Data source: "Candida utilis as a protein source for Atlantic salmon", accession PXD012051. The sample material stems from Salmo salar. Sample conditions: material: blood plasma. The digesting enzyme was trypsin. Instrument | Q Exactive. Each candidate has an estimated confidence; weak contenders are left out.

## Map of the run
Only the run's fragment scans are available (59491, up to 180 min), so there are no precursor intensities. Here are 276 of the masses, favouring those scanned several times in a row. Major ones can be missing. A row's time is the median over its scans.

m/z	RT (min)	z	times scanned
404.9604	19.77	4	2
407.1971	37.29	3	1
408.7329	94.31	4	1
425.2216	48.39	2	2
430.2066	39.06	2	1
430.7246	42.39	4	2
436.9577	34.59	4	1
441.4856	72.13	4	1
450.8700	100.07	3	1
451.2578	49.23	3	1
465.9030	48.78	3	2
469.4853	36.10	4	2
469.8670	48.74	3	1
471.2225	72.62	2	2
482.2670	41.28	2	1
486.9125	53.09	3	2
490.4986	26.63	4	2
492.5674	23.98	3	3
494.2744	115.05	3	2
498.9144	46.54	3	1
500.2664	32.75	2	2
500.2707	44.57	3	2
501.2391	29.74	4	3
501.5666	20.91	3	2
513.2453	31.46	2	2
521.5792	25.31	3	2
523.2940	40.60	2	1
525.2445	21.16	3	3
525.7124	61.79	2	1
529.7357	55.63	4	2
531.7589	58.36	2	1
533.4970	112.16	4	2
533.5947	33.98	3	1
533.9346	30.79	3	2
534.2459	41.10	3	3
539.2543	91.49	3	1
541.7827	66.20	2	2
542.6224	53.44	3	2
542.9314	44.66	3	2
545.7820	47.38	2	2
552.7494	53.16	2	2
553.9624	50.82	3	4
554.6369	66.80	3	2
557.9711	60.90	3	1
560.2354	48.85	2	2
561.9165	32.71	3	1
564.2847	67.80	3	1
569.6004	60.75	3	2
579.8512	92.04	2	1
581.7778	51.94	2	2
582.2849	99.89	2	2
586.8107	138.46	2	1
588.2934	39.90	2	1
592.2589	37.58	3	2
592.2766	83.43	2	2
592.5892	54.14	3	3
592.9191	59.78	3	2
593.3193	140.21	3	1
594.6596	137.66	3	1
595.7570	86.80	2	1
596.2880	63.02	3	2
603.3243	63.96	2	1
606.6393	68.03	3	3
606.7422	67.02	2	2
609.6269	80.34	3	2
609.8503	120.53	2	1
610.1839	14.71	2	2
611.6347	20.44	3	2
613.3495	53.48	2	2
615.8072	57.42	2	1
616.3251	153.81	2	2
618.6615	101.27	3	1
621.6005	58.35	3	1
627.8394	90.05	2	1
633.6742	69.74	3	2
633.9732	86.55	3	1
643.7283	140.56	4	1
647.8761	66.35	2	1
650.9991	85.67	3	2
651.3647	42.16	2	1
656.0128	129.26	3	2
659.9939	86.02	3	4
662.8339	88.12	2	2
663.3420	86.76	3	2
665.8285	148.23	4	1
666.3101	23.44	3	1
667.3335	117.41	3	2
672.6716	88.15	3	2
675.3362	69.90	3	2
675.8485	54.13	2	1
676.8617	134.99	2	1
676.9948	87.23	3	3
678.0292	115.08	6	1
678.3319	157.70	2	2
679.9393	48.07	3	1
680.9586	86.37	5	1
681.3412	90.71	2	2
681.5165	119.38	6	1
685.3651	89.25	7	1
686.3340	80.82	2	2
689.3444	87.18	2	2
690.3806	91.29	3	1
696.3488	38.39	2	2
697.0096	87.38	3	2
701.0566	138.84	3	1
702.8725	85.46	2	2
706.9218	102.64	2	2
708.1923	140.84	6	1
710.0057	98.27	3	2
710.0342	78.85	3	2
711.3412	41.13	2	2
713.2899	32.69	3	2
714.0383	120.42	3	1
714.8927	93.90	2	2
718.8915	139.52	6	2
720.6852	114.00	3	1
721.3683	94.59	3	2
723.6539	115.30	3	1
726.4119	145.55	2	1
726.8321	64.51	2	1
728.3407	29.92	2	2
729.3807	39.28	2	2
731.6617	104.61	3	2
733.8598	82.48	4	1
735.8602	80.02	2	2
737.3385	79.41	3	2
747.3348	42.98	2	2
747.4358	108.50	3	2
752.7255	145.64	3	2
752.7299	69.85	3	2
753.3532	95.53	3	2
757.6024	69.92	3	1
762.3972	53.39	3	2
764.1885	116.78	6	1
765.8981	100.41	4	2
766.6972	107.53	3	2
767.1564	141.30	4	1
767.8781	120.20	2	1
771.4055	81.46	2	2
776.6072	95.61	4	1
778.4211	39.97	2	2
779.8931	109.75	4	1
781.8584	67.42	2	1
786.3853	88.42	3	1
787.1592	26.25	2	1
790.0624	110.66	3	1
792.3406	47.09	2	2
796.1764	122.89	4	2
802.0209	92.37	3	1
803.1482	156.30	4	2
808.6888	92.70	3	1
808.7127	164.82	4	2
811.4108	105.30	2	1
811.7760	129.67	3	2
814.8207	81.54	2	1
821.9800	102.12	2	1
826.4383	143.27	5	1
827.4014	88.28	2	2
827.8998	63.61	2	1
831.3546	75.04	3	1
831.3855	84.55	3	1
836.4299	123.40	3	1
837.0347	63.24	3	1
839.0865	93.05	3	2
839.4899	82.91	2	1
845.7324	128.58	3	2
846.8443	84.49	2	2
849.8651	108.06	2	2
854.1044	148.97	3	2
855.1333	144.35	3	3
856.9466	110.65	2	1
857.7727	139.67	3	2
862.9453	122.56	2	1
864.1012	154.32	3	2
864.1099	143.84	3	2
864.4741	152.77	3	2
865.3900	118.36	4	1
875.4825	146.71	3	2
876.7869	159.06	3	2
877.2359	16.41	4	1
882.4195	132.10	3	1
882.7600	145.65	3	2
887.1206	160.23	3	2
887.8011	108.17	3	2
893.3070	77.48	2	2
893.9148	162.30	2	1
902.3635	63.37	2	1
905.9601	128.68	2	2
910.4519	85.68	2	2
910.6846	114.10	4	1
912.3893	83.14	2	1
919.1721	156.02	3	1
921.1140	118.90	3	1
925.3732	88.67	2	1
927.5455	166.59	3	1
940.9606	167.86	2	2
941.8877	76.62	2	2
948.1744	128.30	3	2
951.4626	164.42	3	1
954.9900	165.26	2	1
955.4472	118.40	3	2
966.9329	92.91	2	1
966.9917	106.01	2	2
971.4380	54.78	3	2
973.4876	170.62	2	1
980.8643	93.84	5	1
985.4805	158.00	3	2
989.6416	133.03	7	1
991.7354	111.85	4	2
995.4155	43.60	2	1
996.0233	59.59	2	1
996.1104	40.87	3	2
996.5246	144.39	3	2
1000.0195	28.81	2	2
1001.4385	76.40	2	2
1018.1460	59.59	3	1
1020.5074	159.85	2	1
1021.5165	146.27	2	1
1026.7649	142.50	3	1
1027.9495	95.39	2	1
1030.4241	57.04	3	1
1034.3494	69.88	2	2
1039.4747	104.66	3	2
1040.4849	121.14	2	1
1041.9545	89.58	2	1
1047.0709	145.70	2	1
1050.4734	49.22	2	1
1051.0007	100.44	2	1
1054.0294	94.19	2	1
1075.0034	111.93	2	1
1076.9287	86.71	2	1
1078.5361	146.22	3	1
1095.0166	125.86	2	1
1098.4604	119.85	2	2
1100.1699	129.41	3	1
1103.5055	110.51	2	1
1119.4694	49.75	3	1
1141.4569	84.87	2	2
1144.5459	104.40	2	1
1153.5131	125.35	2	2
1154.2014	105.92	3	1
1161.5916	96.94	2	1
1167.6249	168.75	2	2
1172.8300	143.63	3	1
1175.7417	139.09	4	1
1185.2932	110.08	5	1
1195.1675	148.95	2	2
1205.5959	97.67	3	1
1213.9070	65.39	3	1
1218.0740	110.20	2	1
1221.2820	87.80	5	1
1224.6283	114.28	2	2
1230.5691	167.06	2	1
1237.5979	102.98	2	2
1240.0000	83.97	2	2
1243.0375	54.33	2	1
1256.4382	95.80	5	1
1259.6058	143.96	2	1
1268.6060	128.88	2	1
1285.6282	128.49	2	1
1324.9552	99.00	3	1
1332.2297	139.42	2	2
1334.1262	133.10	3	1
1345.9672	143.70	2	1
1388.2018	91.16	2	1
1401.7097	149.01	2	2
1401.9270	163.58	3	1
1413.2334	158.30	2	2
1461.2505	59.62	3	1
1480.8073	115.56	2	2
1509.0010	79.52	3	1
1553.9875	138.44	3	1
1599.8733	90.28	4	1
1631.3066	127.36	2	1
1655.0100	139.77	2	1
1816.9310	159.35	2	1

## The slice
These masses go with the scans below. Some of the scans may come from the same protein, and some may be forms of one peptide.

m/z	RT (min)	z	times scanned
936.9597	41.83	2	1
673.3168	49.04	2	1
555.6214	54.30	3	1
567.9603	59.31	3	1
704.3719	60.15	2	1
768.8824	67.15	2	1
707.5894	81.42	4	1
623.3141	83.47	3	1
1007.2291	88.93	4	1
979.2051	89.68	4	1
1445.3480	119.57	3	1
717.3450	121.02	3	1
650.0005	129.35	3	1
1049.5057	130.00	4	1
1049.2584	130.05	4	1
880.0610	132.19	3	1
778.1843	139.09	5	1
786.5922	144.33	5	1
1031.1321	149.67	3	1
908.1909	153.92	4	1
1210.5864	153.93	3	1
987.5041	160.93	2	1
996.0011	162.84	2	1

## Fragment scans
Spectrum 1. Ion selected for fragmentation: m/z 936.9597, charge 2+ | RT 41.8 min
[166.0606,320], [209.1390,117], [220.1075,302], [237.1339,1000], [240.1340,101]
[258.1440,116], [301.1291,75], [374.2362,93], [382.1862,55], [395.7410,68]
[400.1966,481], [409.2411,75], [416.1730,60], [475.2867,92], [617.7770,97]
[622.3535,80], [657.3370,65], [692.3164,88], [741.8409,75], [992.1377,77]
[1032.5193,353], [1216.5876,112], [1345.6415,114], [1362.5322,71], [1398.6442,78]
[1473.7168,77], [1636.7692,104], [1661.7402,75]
Peak assignments: 209.1390 a2, 237.1339 b2, 258.1440 y2-NH3, 301.1291 int. HY, 374.2362 y3, 382.1862 b3-H2O, 400.1966 b3, 475.2867 y4, 617.7770 b10-NH3++, 622.3535 y5, 657.3370 b5, 741.8409 b12-NH3++, 1216.5876 y10, 1345.6415 y11, 1398.6442 b11, 1473.7168 y12, 1636.7692 y13
Candidates:
1) VHYKEYTDNTFTVQK, probability 0.99
Source protein: ferroxidase (cp, A0A1S3KL83)

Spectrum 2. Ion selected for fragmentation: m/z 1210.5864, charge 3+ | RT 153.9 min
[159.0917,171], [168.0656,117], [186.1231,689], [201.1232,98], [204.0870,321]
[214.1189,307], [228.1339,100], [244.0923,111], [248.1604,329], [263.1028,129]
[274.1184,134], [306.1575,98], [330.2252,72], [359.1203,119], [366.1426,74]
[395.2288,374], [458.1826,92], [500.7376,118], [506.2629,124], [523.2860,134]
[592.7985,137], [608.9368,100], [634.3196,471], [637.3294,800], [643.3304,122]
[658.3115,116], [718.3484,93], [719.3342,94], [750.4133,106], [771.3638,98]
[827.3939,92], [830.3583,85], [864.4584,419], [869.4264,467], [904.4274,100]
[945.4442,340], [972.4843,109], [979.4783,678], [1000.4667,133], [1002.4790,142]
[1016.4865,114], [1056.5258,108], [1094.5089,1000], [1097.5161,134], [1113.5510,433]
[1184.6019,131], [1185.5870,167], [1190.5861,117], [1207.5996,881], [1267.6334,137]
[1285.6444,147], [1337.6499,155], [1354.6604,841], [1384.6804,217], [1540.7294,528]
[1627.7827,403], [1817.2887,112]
Peak assignments: 159.0917 immonium W, 186.1231 a2, 201.1232 int. TV, 214.1189 b2, 228.1339 int. NL, 244.0923 int. EN, 248.1604 y2, 263.1028 int. FD, 274.1184 int. SW, 359.1203 int. DEN, 395.2288 y3, 500.7376 b8++, 506.2629 y4-NH3, 523.2860 y4, 592.7985 b10++, 634.3196 b11-H2O++, 637.3294 y5, 750.4133 y6, 864.4584 y7, 869.4264 b7, 945.4442 b16++, 979.4783 y8, 1000.4667 b8, 1094.5089 y9, 1113.5510 b9, 1184.6019 b10, 1207.5996 y10, 1267.6334 b11-H2O, 1285.6444 b11, 1337.6499 y11-NH3, 1354.6604 y11, 1540.7294 y12, 1627.7827 y13
Candidates:
1) NVNKEFHMLATVFDENLSWFLDDNINQFTK, probability 0.99
Source protein: ferroxidase (cp, A0A1S3KL83)

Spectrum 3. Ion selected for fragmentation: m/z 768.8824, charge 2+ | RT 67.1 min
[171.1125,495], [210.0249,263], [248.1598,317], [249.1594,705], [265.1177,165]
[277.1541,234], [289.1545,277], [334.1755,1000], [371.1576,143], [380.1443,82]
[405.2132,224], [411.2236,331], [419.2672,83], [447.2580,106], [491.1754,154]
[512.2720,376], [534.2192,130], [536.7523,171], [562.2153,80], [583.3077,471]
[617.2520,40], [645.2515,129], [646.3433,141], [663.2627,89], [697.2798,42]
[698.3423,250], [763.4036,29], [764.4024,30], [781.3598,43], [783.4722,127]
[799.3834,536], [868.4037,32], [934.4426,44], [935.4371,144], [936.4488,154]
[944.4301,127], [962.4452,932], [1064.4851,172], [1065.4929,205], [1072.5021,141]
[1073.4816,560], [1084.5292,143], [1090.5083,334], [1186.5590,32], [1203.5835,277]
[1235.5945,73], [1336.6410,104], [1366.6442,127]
Peak assignments: 171.1125 b2, 248.1598 y2, 249.1594 int. YL-CO, 265.1177 int. YT, 277.1541 int. YL, 334.1755 b3, 380.1443 int. YTD, 405.2132 int. YLQ, 411.2236 y3, 419.2672 a4, 447.2580 b4, 512.2720 y4, 536.7523 y9-H2O++, 583.3077 y5, 698.3423 y6, 799.3834 y7, 936.4488 b8-H2O, 944.4301 y8-H2O, 962.4452 y8, 1072.5021 y9-H2O, 1073.4816 y9-NH3, 1090.5083 y9, 1186.5590 y10-NH3, 1203.5835 y10, 1366.6442 y11
Candidates:
1) AVYLQYTDATYTK, probability 0.99
Source protein: ferroxidase (cp, A0A1S3KL83)

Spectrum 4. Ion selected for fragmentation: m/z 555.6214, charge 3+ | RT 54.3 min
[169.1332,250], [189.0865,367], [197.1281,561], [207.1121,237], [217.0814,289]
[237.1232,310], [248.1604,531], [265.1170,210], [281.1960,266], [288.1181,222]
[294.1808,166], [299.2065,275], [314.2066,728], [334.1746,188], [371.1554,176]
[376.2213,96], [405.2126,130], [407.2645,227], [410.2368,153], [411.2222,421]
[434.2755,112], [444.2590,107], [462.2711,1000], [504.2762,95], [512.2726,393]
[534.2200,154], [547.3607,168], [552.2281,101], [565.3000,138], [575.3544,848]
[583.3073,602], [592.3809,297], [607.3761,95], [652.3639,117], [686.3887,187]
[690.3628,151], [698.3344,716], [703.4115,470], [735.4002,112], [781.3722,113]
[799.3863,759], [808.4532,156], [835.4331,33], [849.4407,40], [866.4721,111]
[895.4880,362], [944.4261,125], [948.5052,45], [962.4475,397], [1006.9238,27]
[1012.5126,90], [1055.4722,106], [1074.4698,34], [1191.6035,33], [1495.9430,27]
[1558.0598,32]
Against scan 3, the neutral mass is about 128.09 Da heavier. The peaks in common include that scan's y2, y3, y4, y5, y6, y7 and y8. Moved by the same mass: scan 3's b2 to 299.2065 (b3 here), b3 to 462.2711 (b4 here), b4 to 575.3544 (b5 here).
Peak assignments: 189.0865 int. TD-CO, 217.0814 int. TD, 237.1232 int. YT-CO, 248.1604 y2, 265.1170 int. YT, 281.1960 b3-H2O, 288.1181 int. TDA, 299.2065 b3, 334.1746 int. AVY, 376.2213 int. VYL, 405.2126 int. YLQ, 411.2222 y3, 434.2755 a4, 444.2590 b4-H2O, 462.2711 b4, 512.2726 y4, 547.3607 a5, 565.3000 y5-H2O, 575.3544 b5, 583.3073 y5, 686.3887 b6-NH3, 698.3344 y6, 703.4115 b6, 781.3722 y7-H2O, 799.3863 y7, 849.4407 b7-NH3, 866.4721 b7, 944.4261 y8-H2O, 962.4475 y8
Candidates:
1) KAVYLQYTDATYTK, probability 0.99
Source protein: ferroxidase (cp, A0A1S3KL83)

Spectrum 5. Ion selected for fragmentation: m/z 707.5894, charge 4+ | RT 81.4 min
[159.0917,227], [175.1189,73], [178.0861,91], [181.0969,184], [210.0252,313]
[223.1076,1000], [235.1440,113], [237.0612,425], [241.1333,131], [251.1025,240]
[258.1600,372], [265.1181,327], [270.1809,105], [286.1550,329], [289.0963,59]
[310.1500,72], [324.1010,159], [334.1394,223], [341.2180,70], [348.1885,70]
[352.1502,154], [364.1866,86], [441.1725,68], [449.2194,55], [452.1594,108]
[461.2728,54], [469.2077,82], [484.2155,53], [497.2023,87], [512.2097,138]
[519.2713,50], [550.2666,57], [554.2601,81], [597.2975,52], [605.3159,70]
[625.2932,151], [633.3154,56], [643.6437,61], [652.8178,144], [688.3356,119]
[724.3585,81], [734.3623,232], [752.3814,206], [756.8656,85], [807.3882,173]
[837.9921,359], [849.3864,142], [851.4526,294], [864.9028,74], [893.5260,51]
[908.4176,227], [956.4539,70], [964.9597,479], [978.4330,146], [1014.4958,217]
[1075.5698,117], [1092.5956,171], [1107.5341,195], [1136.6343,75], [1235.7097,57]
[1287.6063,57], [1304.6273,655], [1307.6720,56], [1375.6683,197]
Peak assignments: 159.0917 immonium W, 175.1189 y1, 223.1076 a2, 251.1025 b2, 258.1600 int. VW-CO, 265.1181 int. YT, 286.1550 int. VW, 310.1500 int. THA, 334.1394 b3-H2O, 352.1502 b3, 364.1866 int. TYV, 441.1725 int. SDTH, 449.2194 int. YVW, 497.2023 b4-H2O, 519.2713 y4, 550.2666 int. TYVW, 633.3154 y5, 643.6437 y17+++, 652.8178 y11++, 688.3356 y12++, 734.3623 y6, 756.8656 y13++, 807.3882 y14++, 849.3864 y7, 864.9028 y15++, 908.4176 y16++, 956.4539 y17-NH3++, 964.9597 y17++, 978.4330 y8, 1014.4958 y18++, 1107.5341 y19++, 1287.6063 y11-NH3, 1304.6273 y11, 1375.6683 y12
Candidates:
1) SYTYVWVLSDTHAPTKEDTNC[+57.0215]LAR, probability 0.99
Source protein: ferroxidase (cp, A0A1S3KL83)

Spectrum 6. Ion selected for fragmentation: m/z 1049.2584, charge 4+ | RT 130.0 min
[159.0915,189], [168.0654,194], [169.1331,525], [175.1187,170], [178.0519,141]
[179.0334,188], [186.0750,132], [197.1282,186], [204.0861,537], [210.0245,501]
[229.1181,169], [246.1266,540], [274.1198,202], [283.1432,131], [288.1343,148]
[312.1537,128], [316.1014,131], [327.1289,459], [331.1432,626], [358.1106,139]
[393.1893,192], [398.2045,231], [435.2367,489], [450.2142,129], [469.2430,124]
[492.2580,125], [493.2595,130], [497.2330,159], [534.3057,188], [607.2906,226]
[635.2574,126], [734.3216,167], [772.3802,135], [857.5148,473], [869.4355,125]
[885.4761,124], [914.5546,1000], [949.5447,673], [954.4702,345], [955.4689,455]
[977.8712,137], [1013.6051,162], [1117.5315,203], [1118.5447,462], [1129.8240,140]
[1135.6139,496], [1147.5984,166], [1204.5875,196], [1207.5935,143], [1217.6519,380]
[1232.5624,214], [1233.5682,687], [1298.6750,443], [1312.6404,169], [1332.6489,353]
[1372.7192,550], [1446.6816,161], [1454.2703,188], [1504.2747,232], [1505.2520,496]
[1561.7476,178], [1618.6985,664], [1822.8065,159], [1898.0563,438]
Peak assignments: 312.1537 int. VDP, 327.1289 b4, 435.2367 y3, 497.2330 b6, 534.3057 y4, 857.5148 y7, 914.5546 y8, 949.5447 y18++, 1013.6051 y9, 1135.6139 y22++, 1298.6750 y24++, 1504.2747 y27++, 1898.0563 y18
Candidates:
1) DGGPVADDADC[+57.0215]ITYFYYSAVDPVKDTSSGLVGPLLVC[+57.0215]KK with an M+1 precursor, probability 0.90
Source protein: ferroxidase (cp, A0A1S3KL83)

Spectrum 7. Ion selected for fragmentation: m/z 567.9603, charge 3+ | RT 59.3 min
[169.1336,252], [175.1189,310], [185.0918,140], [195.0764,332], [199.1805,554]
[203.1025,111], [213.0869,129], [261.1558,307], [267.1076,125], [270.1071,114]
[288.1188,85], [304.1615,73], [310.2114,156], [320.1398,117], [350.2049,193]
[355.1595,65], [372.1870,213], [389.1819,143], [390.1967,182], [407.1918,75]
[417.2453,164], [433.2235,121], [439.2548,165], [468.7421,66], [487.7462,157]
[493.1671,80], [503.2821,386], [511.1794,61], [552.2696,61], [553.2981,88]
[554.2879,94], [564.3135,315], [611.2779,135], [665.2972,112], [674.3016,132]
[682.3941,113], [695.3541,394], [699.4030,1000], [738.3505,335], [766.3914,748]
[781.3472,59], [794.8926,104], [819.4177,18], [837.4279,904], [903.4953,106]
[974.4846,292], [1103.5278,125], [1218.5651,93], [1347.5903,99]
Peak assignments: 169.1336 b3-H2O++, 175.1189 y1, 199.1805 a2, 267.1076 int. EH, 304.1615 y2, 417.2453 y3, 433.2235 b7++, 468.7421 b8++, 487.7462 y8++, 511.1794 int. EDEH, 552.2696 y9++, 564.3135 y4, 665.2972 y11-H2O++, 674.3016 y11++, 695.3541 y5, 738.3505 y12++, 766.3914 y6, 794.8926 y13++, 819.4177 y7-H2O, 837.4279 y7, 974.4846 y8, 1103.5278 y9, 1218.5651 y10, 1347.5903 y11
Candidates:
1) LLKEDEHAAMFLER, probability 0.99
Source protein: ferroxidase (cp, A0A1S3KL83)
Another precursor seems to contribute: ETGFPVIENK (2+), giving 261.1558 y2, 288.1188 b3, 390.1967 y3, 503.2821 y4, 699.4030 y6, 903.4953 y8

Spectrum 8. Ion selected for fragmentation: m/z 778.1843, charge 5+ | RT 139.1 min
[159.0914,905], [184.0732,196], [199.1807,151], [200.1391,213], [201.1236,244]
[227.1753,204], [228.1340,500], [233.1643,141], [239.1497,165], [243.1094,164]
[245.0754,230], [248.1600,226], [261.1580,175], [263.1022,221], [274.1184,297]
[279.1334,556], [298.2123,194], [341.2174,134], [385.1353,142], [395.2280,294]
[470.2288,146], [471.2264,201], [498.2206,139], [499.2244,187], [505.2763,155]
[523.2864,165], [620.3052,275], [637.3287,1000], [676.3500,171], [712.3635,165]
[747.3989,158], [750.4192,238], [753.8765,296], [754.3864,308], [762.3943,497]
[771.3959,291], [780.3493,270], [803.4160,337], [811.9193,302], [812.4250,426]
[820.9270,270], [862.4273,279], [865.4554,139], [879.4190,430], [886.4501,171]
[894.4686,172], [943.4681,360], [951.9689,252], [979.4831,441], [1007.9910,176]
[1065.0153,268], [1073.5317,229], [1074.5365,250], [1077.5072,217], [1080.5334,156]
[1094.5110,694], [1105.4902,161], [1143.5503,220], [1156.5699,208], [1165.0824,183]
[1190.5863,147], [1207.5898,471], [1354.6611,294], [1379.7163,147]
Peak assignments: 159.0914 immonium W, 200.1391 int. NL-CO, 201.1236 int. TV, 228.1340 int. NL, 233.1643 int. FL-CO, 239.1497 b2-H2O, 243.1094 int. NQ, 245.0754 int. DE, 248.1600 y2, 261.1580 int. FL, 263.1022 int. FD, 274.1184 int. SW, 395.2280 y3, 505.2763 y4-H2O, 523.2864 y4, 620.3052 y5-NH3, 637.3287 y5, 676.3500 b11-H2O++, 712.3635 b12-NH3++, 750.4192 y6, 762.3943 b13-H2O++, 771.3959 b13++, 811.9193 b14-H2O++, 812.4250 b14-NH3++, 820.9270 b14++, 894.4686 b15++, 943.4681 b16-NH3++, 951.9689 b16++, 979.4831 y8, 1007.9910 b17-NH3++, 1065.0153 b18-NH3++, 1094.5110 y9, 1207.5898 y10, 1354.6611 y11
Candidates:
1) QKNVNKEFHMLATVFDENLSWFLDDNINQFTK with an M+1 precursor, probability 0.85
Source protein: ferroxidase (cp, A0A1S3KL83)

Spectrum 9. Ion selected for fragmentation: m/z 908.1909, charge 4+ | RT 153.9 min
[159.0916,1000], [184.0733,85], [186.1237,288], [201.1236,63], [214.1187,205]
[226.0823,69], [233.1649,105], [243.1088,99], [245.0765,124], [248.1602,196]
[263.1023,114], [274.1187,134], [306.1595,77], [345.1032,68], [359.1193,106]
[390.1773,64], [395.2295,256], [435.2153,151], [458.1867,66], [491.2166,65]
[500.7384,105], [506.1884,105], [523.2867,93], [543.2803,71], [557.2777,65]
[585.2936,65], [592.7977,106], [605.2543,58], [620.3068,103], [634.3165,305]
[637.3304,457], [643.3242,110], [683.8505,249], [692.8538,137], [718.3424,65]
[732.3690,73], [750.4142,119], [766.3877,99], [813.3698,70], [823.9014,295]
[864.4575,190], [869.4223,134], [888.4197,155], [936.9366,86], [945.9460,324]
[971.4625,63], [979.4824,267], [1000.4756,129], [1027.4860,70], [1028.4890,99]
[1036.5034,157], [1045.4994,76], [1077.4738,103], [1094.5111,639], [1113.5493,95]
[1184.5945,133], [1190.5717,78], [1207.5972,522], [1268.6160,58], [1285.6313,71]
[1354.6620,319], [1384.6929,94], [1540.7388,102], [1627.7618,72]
The same neutral mass as scan 2, in a different charge state and at about the same time. Shared peaks include scan 2's y6, y7, y8, y9, y10, y11, y12 and y13.
Peak assignments: 159.0916 immonium W, 186.1237 a2, 201.1236 int. TV, 214.1187 b2, 243.1088 int. NQ, 245.0765 int. DE, 248.1602 y2, 263.1023 int. FD, 274.1187 int. SW, 345.1032 int. DDN, 359.1193 int. DEN, 390.1773 int. NQF, 395.2295 y3, 435.2153 b7++, 458.1867 int. LDDN, 491.2166 int. VFDE, 500.7384 b8++, 506.1884 int. FDEN, 523.2867 y4, 557.2777 b9++, 585.2936 b5, 592.7977 b10++, 620.3068 y5-NH3, 634.3165 b11-H2O++, 637.3304 y5, 643.3242 b11++, 683.8505 b12-H2O++, 692.8538 b12++, 732.3690 b6, 750.4142 y6, 766.3877 b13++, 823.9014 b14++, 864.4575 y7, 869.4223 b7, 888.4197 b15++, 936.9366 b16-NH3++, 979.4824 y8, 1000.4756 b8, 1045.4994 b18++, 1077.4738 y9-NH3, 1094.5111 y9, 1113.5493 b9, 1184.5945 b10, 1190.5717 y10-NH3, 1207.5972 y10, 1268.6160 b21++, 1285.6313 b11, 1354.6620 y11, 1384.6929 b12, 1540.7388 y12, 1627.7618 y13
Candidates:
1) NVNKEFHMLATVFDENLSWFLDDNINQFTK, probability 0.99
Source protein: ferroxidase (cp, A0A1S3KL83)

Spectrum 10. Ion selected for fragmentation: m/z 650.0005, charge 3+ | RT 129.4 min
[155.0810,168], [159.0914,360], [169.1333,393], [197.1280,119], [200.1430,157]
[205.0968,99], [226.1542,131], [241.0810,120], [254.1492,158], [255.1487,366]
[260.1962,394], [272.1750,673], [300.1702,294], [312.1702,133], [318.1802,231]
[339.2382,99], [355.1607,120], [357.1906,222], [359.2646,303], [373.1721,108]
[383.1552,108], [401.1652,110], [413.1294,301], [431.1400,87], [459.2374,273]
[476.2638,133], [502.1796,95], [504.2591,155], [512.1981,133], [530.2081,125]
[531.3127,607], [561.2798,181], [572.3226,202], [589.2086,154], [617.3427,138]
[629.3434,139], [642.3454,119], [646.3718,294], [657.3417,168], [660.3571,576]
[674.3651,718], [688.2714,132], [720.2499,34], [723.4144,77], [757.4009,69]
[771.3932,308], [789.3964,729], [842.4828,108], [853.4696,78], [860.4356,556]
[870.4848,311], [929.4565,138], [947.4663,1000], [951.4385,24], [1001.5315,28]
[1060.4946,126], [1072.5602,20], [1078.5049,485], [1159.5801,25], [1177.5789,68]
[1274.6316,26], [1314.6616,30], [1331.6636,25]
Peak assignments: 155.0810 int. GP, 159.0914 immonium W, 169.1333 int. PV-CO, 197.1280 int. PV, 205.0968 int. GF, 254.1492 int. GPV, 260.1962 y2, 272.1750 a2, 300.1702 b2, 318.1802 int. LGF, 357.1906 b3, 359.2646 y3, 401.1652 int. EGDV, 431.1400 int. EEGD, 476.2638 a4, 504.2591 b4, 531.3127 y5, 617.3427 b5, 642.3454 y6-H2O, 646.3718 a6, 660.3571 y6, 674.3651 b6, 771.3932 y7-H2O, 789.3964 y7, 860.4356 y8, 870.4848 b8, 929.4565 y9-H2O, 947.4663 y9, 1001.5315 b9, 1060.4946 y10-H2O, 1078.5049 y10, 1177.5789 y11, 1274.6316 y12
Candidates:
1) WLGFLGPVMSAEEGDVIK, probability 0.99
Source protein: ferroxidase (cp, A0A1S3KL83)

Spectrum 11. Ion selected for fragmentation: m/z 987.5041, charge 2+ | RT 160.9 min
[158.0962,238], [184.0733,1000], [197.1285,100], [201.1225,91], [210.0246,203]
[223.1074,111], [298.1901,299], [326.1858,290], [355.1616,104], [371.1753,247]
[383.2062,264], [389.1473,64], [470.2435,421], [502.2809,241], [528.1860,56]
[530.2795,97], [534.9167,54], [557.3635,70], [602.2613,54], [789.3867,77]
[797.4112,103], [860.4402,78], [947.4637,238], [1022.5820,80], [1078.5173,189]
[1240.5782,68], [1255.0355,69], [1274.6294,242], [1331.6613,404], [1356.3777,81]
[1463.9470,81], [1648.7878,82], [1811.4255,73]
Against scan 10, the neutral mass is about 26.01 Da heavier. The peaks in common include that scan's y7, y8, y9, y10 and y12. Shifted by that mass: scan 10's b2 to 326.1858, b3 to 383.2062, b4 to 530.2795.
Peak assignments: 298.1901 a2, 326.1858 b2, 383.2062 b3, 502.2809 a4, 530.2795 b4, 789.3867 y7, 860.4402 y8, 947.4637 y9, 1078.5173 y10, 1274.6294 y12, 1331.6613 y13
Candidates:
1) [+26.0157]-WLGFLGPVMSAEEGDVIK, probability 0.90
Source protein: ferroxidase (cp, A0A1S3KL83)

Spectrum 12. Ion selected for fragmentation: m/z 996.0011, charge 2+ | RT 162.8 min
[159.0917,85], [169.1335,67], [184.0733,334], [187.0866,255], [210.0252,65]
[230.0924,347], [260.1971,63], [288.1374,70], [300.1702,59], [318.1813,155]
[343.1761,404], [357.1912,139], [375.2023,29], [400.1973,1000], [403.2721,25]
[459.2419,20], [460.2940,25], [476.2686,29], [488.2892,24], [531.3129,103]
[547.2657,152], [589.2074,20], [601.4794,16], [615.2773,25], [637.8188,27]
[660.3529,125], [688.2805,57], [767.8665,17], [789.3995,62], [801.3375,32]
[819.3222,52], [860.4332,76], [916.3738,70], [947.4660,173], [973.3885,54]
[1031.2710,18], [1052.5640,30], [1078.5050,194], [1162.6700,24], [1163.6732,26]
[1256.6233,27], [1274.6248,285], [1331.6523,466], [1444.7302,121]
Relative to scan 10, the neutral mass is about 43.01 Da heavier. Shared peaks include that scan's y2, y5, y7, y8, y9, y10 and y12. Moved by the same mass: scan 10's b2 to 343.1761, b3 to 400.1973, b4 to 547.2657, b5 to 660.3529.
Peak assignments: 159.0917 immonium W, 230.0924 b1, 260.1971 y2, 318.1813 int. LGF, 343.1761 b2, 375.2023 int. GFLG, 400.1973 b3, 531.3129 y5, 547.2657 b4, 615.2773 int. PVMSAE, 637.8188 y12++, 660.3529 b5, 789.3995 y7, 860.4332 y8, 947.4660 y9, 1078.5050 y10, 1256.6233 y12-H2O, 1274.6248 y12, 1331.6523 b12, 1444.7302 y14
Candidates:
1) [+43.0058]-WLGFLGPVMSAEEGDVIK, probability 0.90
Source protein: ferroxidase (cp, A0A1S3KL83)

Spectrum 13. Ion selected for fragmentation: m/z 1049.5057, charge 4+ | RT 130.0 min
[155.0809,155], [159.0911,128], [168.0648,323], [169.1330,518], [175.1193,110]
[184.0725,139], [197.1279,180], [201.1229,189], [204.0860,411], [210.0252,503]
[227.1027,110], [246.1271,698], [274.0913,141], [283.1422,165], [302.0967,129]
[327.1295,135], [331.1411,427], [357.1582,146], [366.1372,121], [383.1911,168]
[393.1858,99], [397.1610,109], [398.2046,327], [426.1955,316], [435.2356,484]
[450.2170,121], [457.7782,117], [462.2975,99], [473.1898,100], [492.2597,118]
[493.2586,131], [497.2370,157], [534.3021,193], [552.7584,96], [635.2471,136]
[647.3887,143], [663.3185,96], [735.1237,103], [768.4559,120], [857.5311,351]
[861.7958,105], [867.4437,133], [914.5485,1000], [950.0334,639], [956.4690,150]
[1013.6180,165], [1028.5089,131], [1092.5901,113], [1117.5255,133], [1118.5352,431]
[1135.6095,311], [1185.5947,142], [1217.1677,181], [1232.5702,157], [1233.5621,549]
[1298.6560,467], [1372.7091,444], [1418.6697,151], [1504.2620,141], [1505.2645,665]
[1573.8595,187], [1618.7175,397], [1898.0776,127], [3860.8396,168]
Peak assignments: 302.0967 int. ADD, 327.1295 b4, 383.1911 int. PVAD, 398.2046 a5, 426.1955 b5, 435.2356 y3, 457.7782 y8++, 497.2370 b6, 534.3021 y4, 647.3887 y5, 857.5311 y7, 914.5485 y8, 1013.6180 y9, 1135.6095 y22++, 1217.1677 y23++, 1504.2620 y27++, 1573.8595 y15, 1898.0776 y18
Candidates:
1) DGGPVADDADC[+57.0215]ITYFYYSAVDPVKDTSSGLVGPLLVC[+57.0215]KK with an M+2 precursor, probability 0.90
Source protein: ferroxidase (cp, A0A1S3KL83)

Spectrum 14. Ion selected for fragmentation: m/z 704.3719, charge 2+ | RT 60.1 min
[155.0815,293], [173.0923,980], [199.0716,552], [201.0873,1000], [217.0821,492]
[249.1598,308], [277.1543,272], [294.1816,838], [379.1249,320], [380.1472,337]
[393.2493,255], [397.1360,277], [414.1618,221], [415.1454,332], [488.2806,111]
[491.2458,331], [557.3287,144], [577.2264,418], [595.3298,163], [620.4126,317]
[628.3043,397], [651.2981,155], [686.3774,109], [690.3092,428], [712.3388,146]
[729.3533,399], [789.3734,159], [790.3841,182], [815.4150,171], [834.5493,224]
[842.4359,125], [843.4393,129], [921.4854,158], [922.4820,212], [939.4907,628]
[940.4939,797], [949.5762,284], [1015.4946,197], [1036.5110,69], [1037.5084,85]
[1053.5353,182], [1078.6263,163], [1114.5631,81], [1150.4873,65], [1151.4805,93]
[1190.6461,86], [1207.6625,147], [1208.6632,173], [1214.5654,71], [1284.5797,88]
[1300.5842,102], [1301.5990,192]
Peak assignments: 173.0923 a2, 201.0873 b2, 277.1543 y2-NH3, 294.1816 y2, 393.2493 y3, 595.3298 y10-H2O++, 620.4126 y5, 834.5493 y7, 949.5762 y8, 1015.4946 b9, 1078.6263 y9, 1114.5631 b10, 1190.6461 y10-NH3, 1207.6625 y10, 1208.6632 y10 isotope
Candidates:
1) AEEEDTIKVVFK, probability 0.99
Source protein: ferroxidase (cp, A0A1S3KL83)

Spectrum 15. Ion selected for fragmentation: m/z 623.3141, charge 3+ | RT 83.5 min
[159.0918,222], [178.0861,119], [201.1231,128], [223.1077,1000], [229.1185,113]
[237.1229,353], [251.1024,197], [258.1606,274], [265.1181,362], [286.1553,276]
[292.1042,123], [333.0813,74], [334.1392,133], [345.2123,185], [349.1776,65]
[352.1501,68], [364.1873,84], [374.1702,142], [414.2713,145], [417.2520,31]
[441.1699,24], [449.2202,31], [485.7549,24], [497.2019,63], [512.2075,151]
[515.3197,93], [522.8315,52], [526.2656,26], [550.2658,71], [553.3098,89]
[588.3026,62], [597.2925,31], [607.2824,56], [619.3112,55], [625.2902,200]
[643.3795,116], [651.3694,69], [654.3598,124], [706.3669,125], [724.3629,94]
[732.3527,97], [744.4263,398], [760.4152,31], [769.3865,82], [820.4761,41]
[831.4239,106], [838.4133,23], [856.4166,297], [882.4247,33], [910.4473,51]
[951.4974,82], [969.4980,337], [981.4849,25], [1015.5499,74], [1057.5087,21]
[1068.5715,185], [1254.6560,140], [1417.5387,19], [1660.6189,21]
Relative to scan 5, this peptide measures about 959.41 Da lighter. Recurring here: scan 5's b2 and b3. Shifted by that mass: that scan's y11 to 345.2123 (y3 here).
Peak assignments: 159.0918 immonium W, 201.1231 int. LS, 223.1077 a2, 237.1229 int. YT-CO, 251.1024 b2, 258.1606 int. VW-CO, 265.1181 int. YT, 286.1553 int. VW, 334.1392 b3-H2O, 345.2123 y3, 352.1501 b3, 364.1873 int. TYV, 441.1699 int. SDTH, 449.2202 int. YVW, 497.2019 b4-H2O, 550.2658 int. TYVW, 553.3098 y5, 619.3112 y11-NH3++, 654.3598 y6, 769.3865 y7, 838.4133 y8-H2O, 856.4166 y8, 882.4247 y15-NH3++, 951.4974 y9-H2O, 969.4980 y9, 1068.5715 y10, 1254.6560 y11
Candidates:
1) SYTYVWVLSDTHAPTK, probability 0.99
Source protein: ferroxidase (cp, A0A1S3KL83)

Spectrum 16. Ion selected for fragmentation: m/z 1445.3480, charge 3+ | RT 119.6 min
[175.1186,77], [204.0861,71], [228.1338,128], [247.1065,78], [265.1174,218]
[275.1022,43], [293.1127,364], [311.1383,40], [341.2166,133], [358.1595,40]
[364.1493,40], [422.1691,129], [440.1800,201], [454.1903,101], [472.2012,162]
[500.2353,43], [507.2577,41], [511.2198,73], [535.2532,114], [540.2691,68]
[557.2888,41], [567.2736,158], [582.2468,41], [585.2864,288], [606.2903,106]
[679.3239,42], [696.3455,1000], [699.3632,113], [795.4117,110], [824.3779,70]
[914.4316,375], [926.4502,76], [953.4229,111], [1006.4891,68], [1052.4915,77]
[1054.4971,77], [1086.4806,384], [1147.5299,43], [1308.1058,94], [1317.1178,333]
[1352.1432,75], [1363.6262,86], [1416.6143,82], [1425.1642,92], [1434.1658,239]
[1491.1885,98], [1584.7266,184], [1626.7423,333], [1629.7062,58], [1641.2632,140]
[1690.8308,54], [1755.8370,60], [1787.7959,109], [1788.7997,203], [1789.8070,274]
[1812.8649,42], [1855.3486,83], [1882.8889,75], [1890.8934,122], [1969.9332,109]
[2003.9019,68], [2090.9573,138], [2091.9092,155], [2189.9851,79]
Peak assignments: 175.1186 y1, 228.1338 int. QV, 265.1174 a2, 275.1022 b2-H2O, 293.1127 b2, 311.1383 int. YF, 358.1595 int. EEV, 422.1691 b3-H2O, 440.1800 b3, 535.2532 b4-H2O, 606.2903 b5-H2O, 824.3779 b7, 914.4316 y7, 953.4229 b8, 1052.4915 b9, 1086.4806 y9, 1308.1058 y24-H2O++, 1317.1178 y24++, 1416.6143 y12, 1425.1642 y26-H2O++, 1434.1658 y26++, 1584.7266 y28++, 1626.7423 y14, 1641.2632 y29++, 1855.3486 y33++, 1890.8934 y34++, 1969.9332 y18
Candidates:
1) EYFIAAEEVLWDYAPSQVN[+0.9840]HGTGKPLNTDGDSETFFQR with an M+1 precursor, probability 0.70
2) EYFIAAEEVLWDYAPSQ[+0.9840]VNHGTGKPLNTDGDSETFFQR with an M+1 precursor, probability 0.20
Source protein: ferroxidase (cp, A0A1S3KL83)

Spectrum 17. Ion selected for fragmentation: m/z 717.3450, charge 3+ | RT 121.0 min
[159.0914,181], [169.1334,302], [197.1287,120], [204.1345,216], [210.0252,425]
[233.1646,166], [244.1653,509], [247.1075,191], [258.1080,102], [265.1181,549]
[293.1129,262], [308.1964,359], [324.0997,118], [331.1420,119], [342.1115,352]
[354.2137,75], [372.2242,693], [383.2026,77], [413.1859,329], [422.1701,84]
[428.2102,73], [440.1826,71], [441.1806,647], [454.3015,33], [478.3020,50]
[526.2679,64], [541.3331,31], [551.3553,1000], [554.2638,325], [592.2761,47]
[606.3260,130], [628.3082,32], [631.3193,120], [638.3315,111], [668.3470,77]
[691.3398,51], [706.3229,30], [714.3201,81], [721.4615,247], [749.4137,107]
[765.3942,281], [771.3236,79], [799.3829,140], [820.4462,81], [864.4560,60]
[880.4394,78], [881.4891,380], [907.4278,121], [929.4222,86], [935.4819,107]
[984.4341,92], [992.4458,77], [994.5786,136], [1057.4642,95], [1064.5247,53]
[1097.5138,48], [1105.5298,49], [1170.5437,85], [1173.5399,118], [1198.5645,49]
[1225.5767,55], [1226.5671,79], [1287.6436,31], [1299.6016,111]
Peak assignments: 159.0914 immonium W, 204.1345 y2, 265.1181 a2, 293.1129 b2, 354.2137 y4-H2O, 372.2242 y4, 422.1701 b3-H2O, 440.1826 b3, 592.2761 b5-H2O, 606.3260 y6, 799.3829 y14++, 929.4222 y8, 1057.4642 y9, 1170.5437 y10, 1299.6016 y11
Candidates:
1) EYFIGIQEIQWDYAPAGK plus a sodium ion in place of a proton (+21.982 Da), site not determined, probability 0.90
Source protein: ferroxidase (cp, A0A1S3KL83)

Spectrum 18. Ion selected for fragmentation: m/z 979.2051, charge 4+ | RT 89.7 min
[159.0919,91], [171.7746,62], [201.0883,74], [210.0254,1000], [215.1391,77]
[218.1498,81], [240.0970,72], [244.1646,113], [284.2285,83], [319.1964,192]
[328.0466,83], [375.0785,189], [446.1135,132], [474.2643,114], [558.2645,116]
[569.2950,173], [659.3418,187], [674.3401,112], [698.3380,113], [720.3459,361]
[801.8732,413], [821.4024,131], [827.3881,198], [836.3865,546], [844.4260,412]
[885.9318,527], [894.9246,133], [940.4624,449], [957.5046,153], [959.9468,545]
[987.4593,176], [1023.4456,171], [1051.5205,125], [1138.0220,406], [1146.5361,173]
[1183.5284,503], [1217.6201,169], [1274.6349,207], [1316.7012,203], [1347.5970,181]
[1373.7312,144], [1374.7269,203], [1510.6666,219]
Peak assignments: 218.1498 y2, 319.1964 y3, 569.2950 y5, 698.3380 y6, 720.3459 b13++, 801.8732 b14++, 827.3881 y7, 836.3865 b15-H2O++, 885.9318 b16-H2O++, 894.9246 b16++, 940.4624 y8, 1347.5970 y11, 1510.6666 y12
Candidates:
1) ASRPFSM[+15.9949]QPHGVQYSVEQSGTLYYN[+0.9840]ELEESYTAK, probability 0.60
2) ASRPFSM[+15.9949]QPHGVQYSVEQSGTLYYNELEESYTAK with an M+1 precursor, probability 0.20
The extra dalton could be deamidation or an isotope peak.
Source protein: ferroxidase (cp, A0A1S3KL83)

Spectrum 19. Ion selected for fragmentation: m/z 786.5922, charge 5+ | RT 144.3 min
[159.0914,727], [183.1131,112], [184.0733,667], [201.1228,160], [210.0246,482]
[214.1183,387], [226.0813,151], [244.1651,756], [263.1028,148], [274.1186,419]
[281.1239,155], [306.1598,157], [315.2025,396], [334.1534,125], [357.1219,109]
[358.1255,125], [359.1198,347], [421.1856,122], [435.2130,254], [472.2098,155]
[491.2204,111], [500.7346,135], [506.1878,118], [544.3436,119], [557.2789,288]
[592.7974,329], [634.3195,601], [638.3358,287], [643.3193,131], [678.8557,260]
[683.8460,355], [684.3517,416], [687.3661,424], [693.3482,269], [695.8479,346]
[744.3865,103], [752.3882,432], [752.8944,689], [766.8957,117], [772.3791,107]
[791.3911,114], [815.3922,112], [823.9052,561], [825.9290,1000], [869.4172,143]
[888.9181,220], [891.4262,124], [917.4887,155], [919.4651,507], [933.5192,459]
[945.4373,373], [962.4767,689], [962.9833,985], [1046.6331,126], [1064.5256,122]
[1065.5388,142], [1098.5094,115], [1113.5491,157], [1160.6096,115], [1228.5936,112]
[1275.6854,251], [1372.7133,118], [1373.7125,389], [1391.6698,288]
Peak assignments: 159.0914 immonium W, 183.1131 int. TV-H2O, 201.1228 int. TV, 214.1183 b2, 244.1651 y2, 263.1028 int. FD, 274.1186 int. SW, 306.1598 int. WF-CO, 315.2025 y3, 334.1534 int. WF, 359.1198 int. DEN, 421.1856 int. SWF, 435.2130 b7++, 491.2204 int. NQFT, 500.7346 b8++, 506.1878 int. FDEN, 544.3436 y5, 557.2789 b9++, 592.7974 b10++, 634.3195 b11-H2O++, 638.3358 y11++, 643.3193 b11++, 683.8460 b12-H2O++, 684.3517 b12-NH3++, 695.8479 y12++, 752.3882 y13++, 752.8944 y13++ isotope, 815.3922 b14-NH3++, 823.9052 b14++, 825.9290 y14++, 869.4172 b7, 933.5192 y8, 945.4373 b16++, 962.4767 y16++, 962.9833 y16++ isotope, 1065.5388 y27+++, 1113.5491 b9, 1275.6854 y11
Candidates:
1) NVNKEFHMLATVFDENLSWFLDDNINQFTKAPK with an M+3 precursor, probability 0.98
Source protein: ferroxidase (cp, A0A1S3KL83)

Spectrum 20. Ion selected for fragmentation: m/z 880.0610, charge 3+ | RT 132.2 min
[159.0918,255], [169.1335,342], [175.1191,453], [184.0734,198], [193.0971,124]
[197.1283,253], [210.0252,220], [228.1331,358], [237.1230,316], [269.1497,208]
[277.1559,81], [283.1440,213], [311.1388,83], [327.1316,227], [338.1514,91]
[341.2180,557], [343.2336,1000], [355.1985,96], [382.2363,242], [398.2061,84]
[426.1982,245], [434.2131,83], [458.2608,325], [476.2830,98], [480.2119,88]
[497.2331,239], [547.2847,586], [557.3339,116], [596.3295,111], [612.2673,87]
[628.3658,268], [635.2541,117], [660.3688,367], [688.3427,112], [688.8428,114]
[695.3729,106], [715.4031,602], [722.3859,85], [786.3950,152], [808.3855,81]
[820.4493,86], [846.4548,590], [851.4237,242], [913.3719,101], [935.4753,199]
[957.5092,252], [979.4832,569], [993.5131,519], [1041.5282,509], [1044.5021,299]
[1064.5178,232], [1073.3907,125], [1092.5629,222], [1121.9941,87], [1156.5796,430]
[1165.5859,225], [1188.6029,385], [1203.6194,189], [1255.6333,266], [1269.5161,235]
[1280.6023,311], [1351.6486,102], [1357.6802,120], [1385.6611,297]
Peak assignments: 327.1316 b4, 343.2336 y3, 398.2061 a5, 426.1982 b5, 458.2608 y4, 497.2331 b6, 557.3339 y5, 612.2673 b7, 628.3658 y6, 715.4031 y7, 1041.5282 y9, 1073.3907 b11, 1188.6029 y10, 1269.5161 b13-H2O, 1351.6486 y11
Candidates:
1) DGGPVADDADC[+57.0215]ITYFYYSAVDPVK, probability 0.99
Source protein: ferroxidase (cp, A0A1S3KL83)

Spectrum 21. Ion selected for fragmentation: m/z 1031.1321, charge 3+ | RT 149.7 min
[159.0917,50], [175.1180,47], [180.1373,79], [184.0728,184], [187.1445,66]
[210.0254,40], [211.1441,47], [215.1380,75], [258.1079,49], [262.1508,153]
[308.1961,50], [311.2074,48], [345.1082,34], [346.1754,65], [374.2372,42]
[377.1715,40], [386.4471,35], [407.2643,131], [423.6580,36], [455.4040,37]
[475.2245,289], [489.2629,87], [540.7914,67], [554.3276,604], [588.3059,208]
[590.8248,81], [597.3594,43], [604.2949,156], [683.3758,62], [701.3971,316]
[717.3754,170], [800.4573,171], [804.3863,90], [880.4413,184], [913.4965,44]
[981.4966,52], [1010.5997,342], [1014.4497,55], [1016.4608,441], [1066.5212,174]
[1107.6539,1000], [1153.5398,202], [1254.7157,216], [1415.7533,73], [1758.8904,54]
Peak assignments: 159.0917 immonium W, 258.1079 b3, 374.2372 y3, 489.2629 y4, 604.2949 y5, 717.3754 y6, 880.4413 y7, 1014.4497 b9, 1066.5212 y8, 1153.5398 y9
Candidates:
1) AADYSYVLMFTVSDENMSWYLDDNIK with an M+1 precursor, probability 0.90
Source protein: ferroxidase (cp, A0A1S3KL83)

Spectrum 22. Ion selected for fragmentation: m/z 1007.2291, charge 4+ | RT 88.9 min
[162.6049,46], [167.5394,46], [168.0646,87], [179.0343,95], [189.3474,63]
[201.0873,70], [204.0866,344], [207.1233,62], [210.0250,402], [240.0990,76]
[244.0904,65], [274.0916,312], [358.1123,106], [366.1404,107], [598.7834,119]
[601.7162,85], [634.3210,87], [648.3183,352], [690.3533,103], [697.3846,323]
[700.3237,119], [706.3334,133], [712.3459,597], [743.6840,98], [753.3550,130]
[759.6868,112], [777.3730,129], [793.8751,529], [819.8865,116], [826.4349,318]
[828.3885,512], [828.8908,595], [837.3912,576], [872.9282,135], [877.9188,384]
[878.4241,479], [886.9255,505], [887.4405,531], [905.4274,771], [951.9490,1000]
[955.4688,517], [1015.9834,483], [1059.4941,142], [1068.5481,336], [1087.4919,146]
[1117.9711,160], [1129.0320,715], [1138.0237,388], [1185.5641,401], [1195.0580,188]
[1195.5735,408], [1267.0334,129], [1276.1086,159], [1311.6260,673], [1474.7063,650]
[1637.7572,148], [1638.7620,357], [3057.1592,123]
Peak assignments: 244.0904 int. NE, 598.7834 b11++, 648.3183 b12++, 697.3846 y6, 706.3334 b19+++, 712.3459 b13++, 777.3730 b7, 793.8751 b14++, 826.4349 y7, 828.3885 b15-H2O++, 828.8908 b15-NH3++, 837.3912 b15++, 877.9188 b16-H2O++, 878.4241 b16-NH3++, 886.9255 b16++, 905.4274 b8, 955.4688 y8, 1068.5481 y9, 1087.4919 b20++, 1129.0320 b21-H2O++, 1138.0237 b21++, 1185.5641 b22-H2O++, 1276.1086 b23++, 1311.6260 y11, 1474.7063 y12, 1637.7572 y13, 1638.7620 y13 isotope
Candidates:
1) ASRPFSMQPHGVQYSVEQSGTLYYNELEESYTAKK with an M+1 precursor, probability 0.70
2) ASRPFSMQPHGVQYSVEQ[+0.9840]SGTLYYNELEESYTAKK, probability 0.15
The extra dalton could be deamidation or an isotope peak.
Source protein: ferroxidase (cp, A0A1S3KL83)

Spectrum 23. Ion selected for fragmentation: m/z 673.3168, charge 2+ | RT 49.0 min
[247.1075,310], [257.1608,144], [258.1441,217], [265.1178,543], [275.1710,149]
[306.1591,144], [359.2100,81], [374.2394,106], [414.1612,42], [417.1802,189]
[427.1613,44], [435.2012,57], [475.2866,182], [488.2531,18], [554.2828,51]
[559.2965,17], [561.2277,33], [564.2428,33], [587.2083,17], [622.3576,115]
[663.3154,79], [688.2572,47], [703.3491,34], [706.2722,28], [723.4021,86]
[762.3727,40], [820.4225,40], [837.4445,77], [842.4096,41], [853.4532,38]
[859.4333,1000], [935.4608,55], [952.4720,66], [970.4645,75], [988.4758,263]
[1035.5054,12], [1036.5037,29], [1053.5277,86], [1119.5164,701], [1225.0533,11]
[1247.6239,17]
Relative to scan 1, the neutral mass is about 527.29 Da lighter. Shared peaks include scan 1's y3, y4 and y5.
Peak assignments: 257.1608 y2-H2O, 258.1441 y2-NH3, 265.1178 a2, 275.1710 y2, 374.2394 y3, 475.2866 y4, 622.3576 y5, 706.2722 b6-H2O, 723.4021 y6, 820.4225 y7-NH3, 837.4445 y7, 952.4720 y8, 1035.5054 y9-H2O, 1053.5277 y9
Candidates:
1) EYTDNTFTVQK, probability 0.99
Source protein: ferroxidase (cp, A0A1S3KL83)
Another precursor seems to contribute: VKMEPVVEEMR (2+), giving 306.1591 y2, 359.2100 b3, 435.2012 y3, 488.2531 b4, 564.2428 y4, 663.3154 y5, 859.4333 y7, 988.4758 y8, 1119.5164 y9

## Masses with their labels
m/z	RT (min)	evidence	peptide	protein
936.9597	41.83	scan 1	VHYKEYTDNTFTVQK	ferroxidase (A0A1S3KL83)
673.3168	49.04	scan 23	EYTDNTFTVQK	ferroxidase (A0A1S3KL83)
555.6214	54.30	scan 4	KAVYLQYTDATYTK	ferroxidase (A0A1S3KL83)
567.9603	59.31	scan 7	LLKEDEHAAMFLER	ferroxidase (A0A1S3KL83)
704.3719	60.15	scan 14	AEEEDTIKVVFK	ferroxidase (A0A1S3KL83)
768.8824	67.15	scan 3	AVYLQYTDATYTK	ferroxidase (A0A1S3KL83)
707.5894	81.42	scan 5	SYTYVWVLSDTHAPTKEDTNC[+57.0215]LAR	ferroxidase (A0A1S3KL83)
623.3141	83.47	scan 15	SYTYVWVLSDTHAPTK	ferroxidase (A0A1S3KL83)
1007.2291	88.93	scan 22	ASRPFSMQPHGVQYSVEQSGTLYYNELEESYTAKK with an M+1 precursor (uncertain)	ferroxidase (A0A1S3KL83)
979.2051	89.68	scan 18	ASRPFSM[+15.9949]QPHGVQYSVEQSGTLYYN[+0.9840]ELEESYTAK (uncertain)	ferroxidase (A0A1S3KL83)
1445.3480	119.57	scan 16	EYFIAAEEVLWDYAPSQVN[+0.9840]HGTGKPLNTDGDSETFFQR with an M+1 precursor (uncertain)	ferroxidase (A0A1S3KL83)
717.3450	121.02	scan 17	EYFIGIQEIQWDYAPAGK with a sodium ion in place of a proton (+21.982 Da); the site is not settled	ferroxidase (A0A1S3KL83)
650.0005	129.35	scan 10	WLGFLGPVMSAEEGDVIK	ferroxidase (A0A1S3KL83)
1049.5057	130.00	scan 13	DGGPVADDADC[+57.0215]ITYFYYSAVDPVKDTSSGLVGPLLVC[+57.0215]KK with an M+2 precursor	ferroxidase (A0A1S3KL83)
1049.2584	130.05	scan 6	DGGPVADDADC[+57.0215]ITYFYYSAVDPVKDTSSGLVGPLLVC[+57.0215]KK with an M+1 precursor	ferroxidase (A0A1S3KL83)
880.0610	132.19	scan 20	DGGPVADDADC[+57.0215]ITYFYYSAVDPVK	ferroxidase (A0A1S3KL83)
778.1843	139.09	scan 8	QKNVNKEFHMLATVFDENLSWFLDDNINQFTK with an M+1 precursor	ferroxidase (A0A1S3KL83)
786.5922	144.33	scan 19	NVNKEFHMLATVFDENLSWFLDDNINQFTKAPK with an M+3 precursor	ferroxidase (A0A1S3KL83)
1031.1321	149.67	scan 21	AADYSYVLMFTVSDENMSWYLDDNIK with an M+1 precursor	ferroxidase (A0A1S3KL83)
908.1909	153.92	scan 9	NVNKEFHMLATVFDENLSWFLDDNINQFTK	ferroxidase (A0A1S3KL83)
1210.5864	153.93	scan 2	NVNKEFHMLATVFDENLSWFLDDNINQFTK	ferroxidase (A0A1S3KL83)
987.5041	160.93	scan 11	[+26.0157]-WLGFLGPVMSAEEGDVIK	ferroxidase (A0A1S3KL83)
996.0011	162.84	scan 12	[+43.0058]-WLGFLGPVMSAEEGDVIK	ferroxidase (A0A1S3KL83)

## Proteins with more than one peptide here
- Scans 1, 2, 3, 4, 5, 6, 7, 8, 9, 10, 11, 12, 13, 14, 15, 16, 17, 18, 19, 20, 21, 22 and 23: 19 peptides of ferroxidase (cp, A0A1S3KL83). These scans cover residues 24-41, 48-61, 72-85, 92-109, 157-180, 215-240, 416-453, 465-479, 497-508, 511-545, 579-617 and 625-659 of its 1122 residues.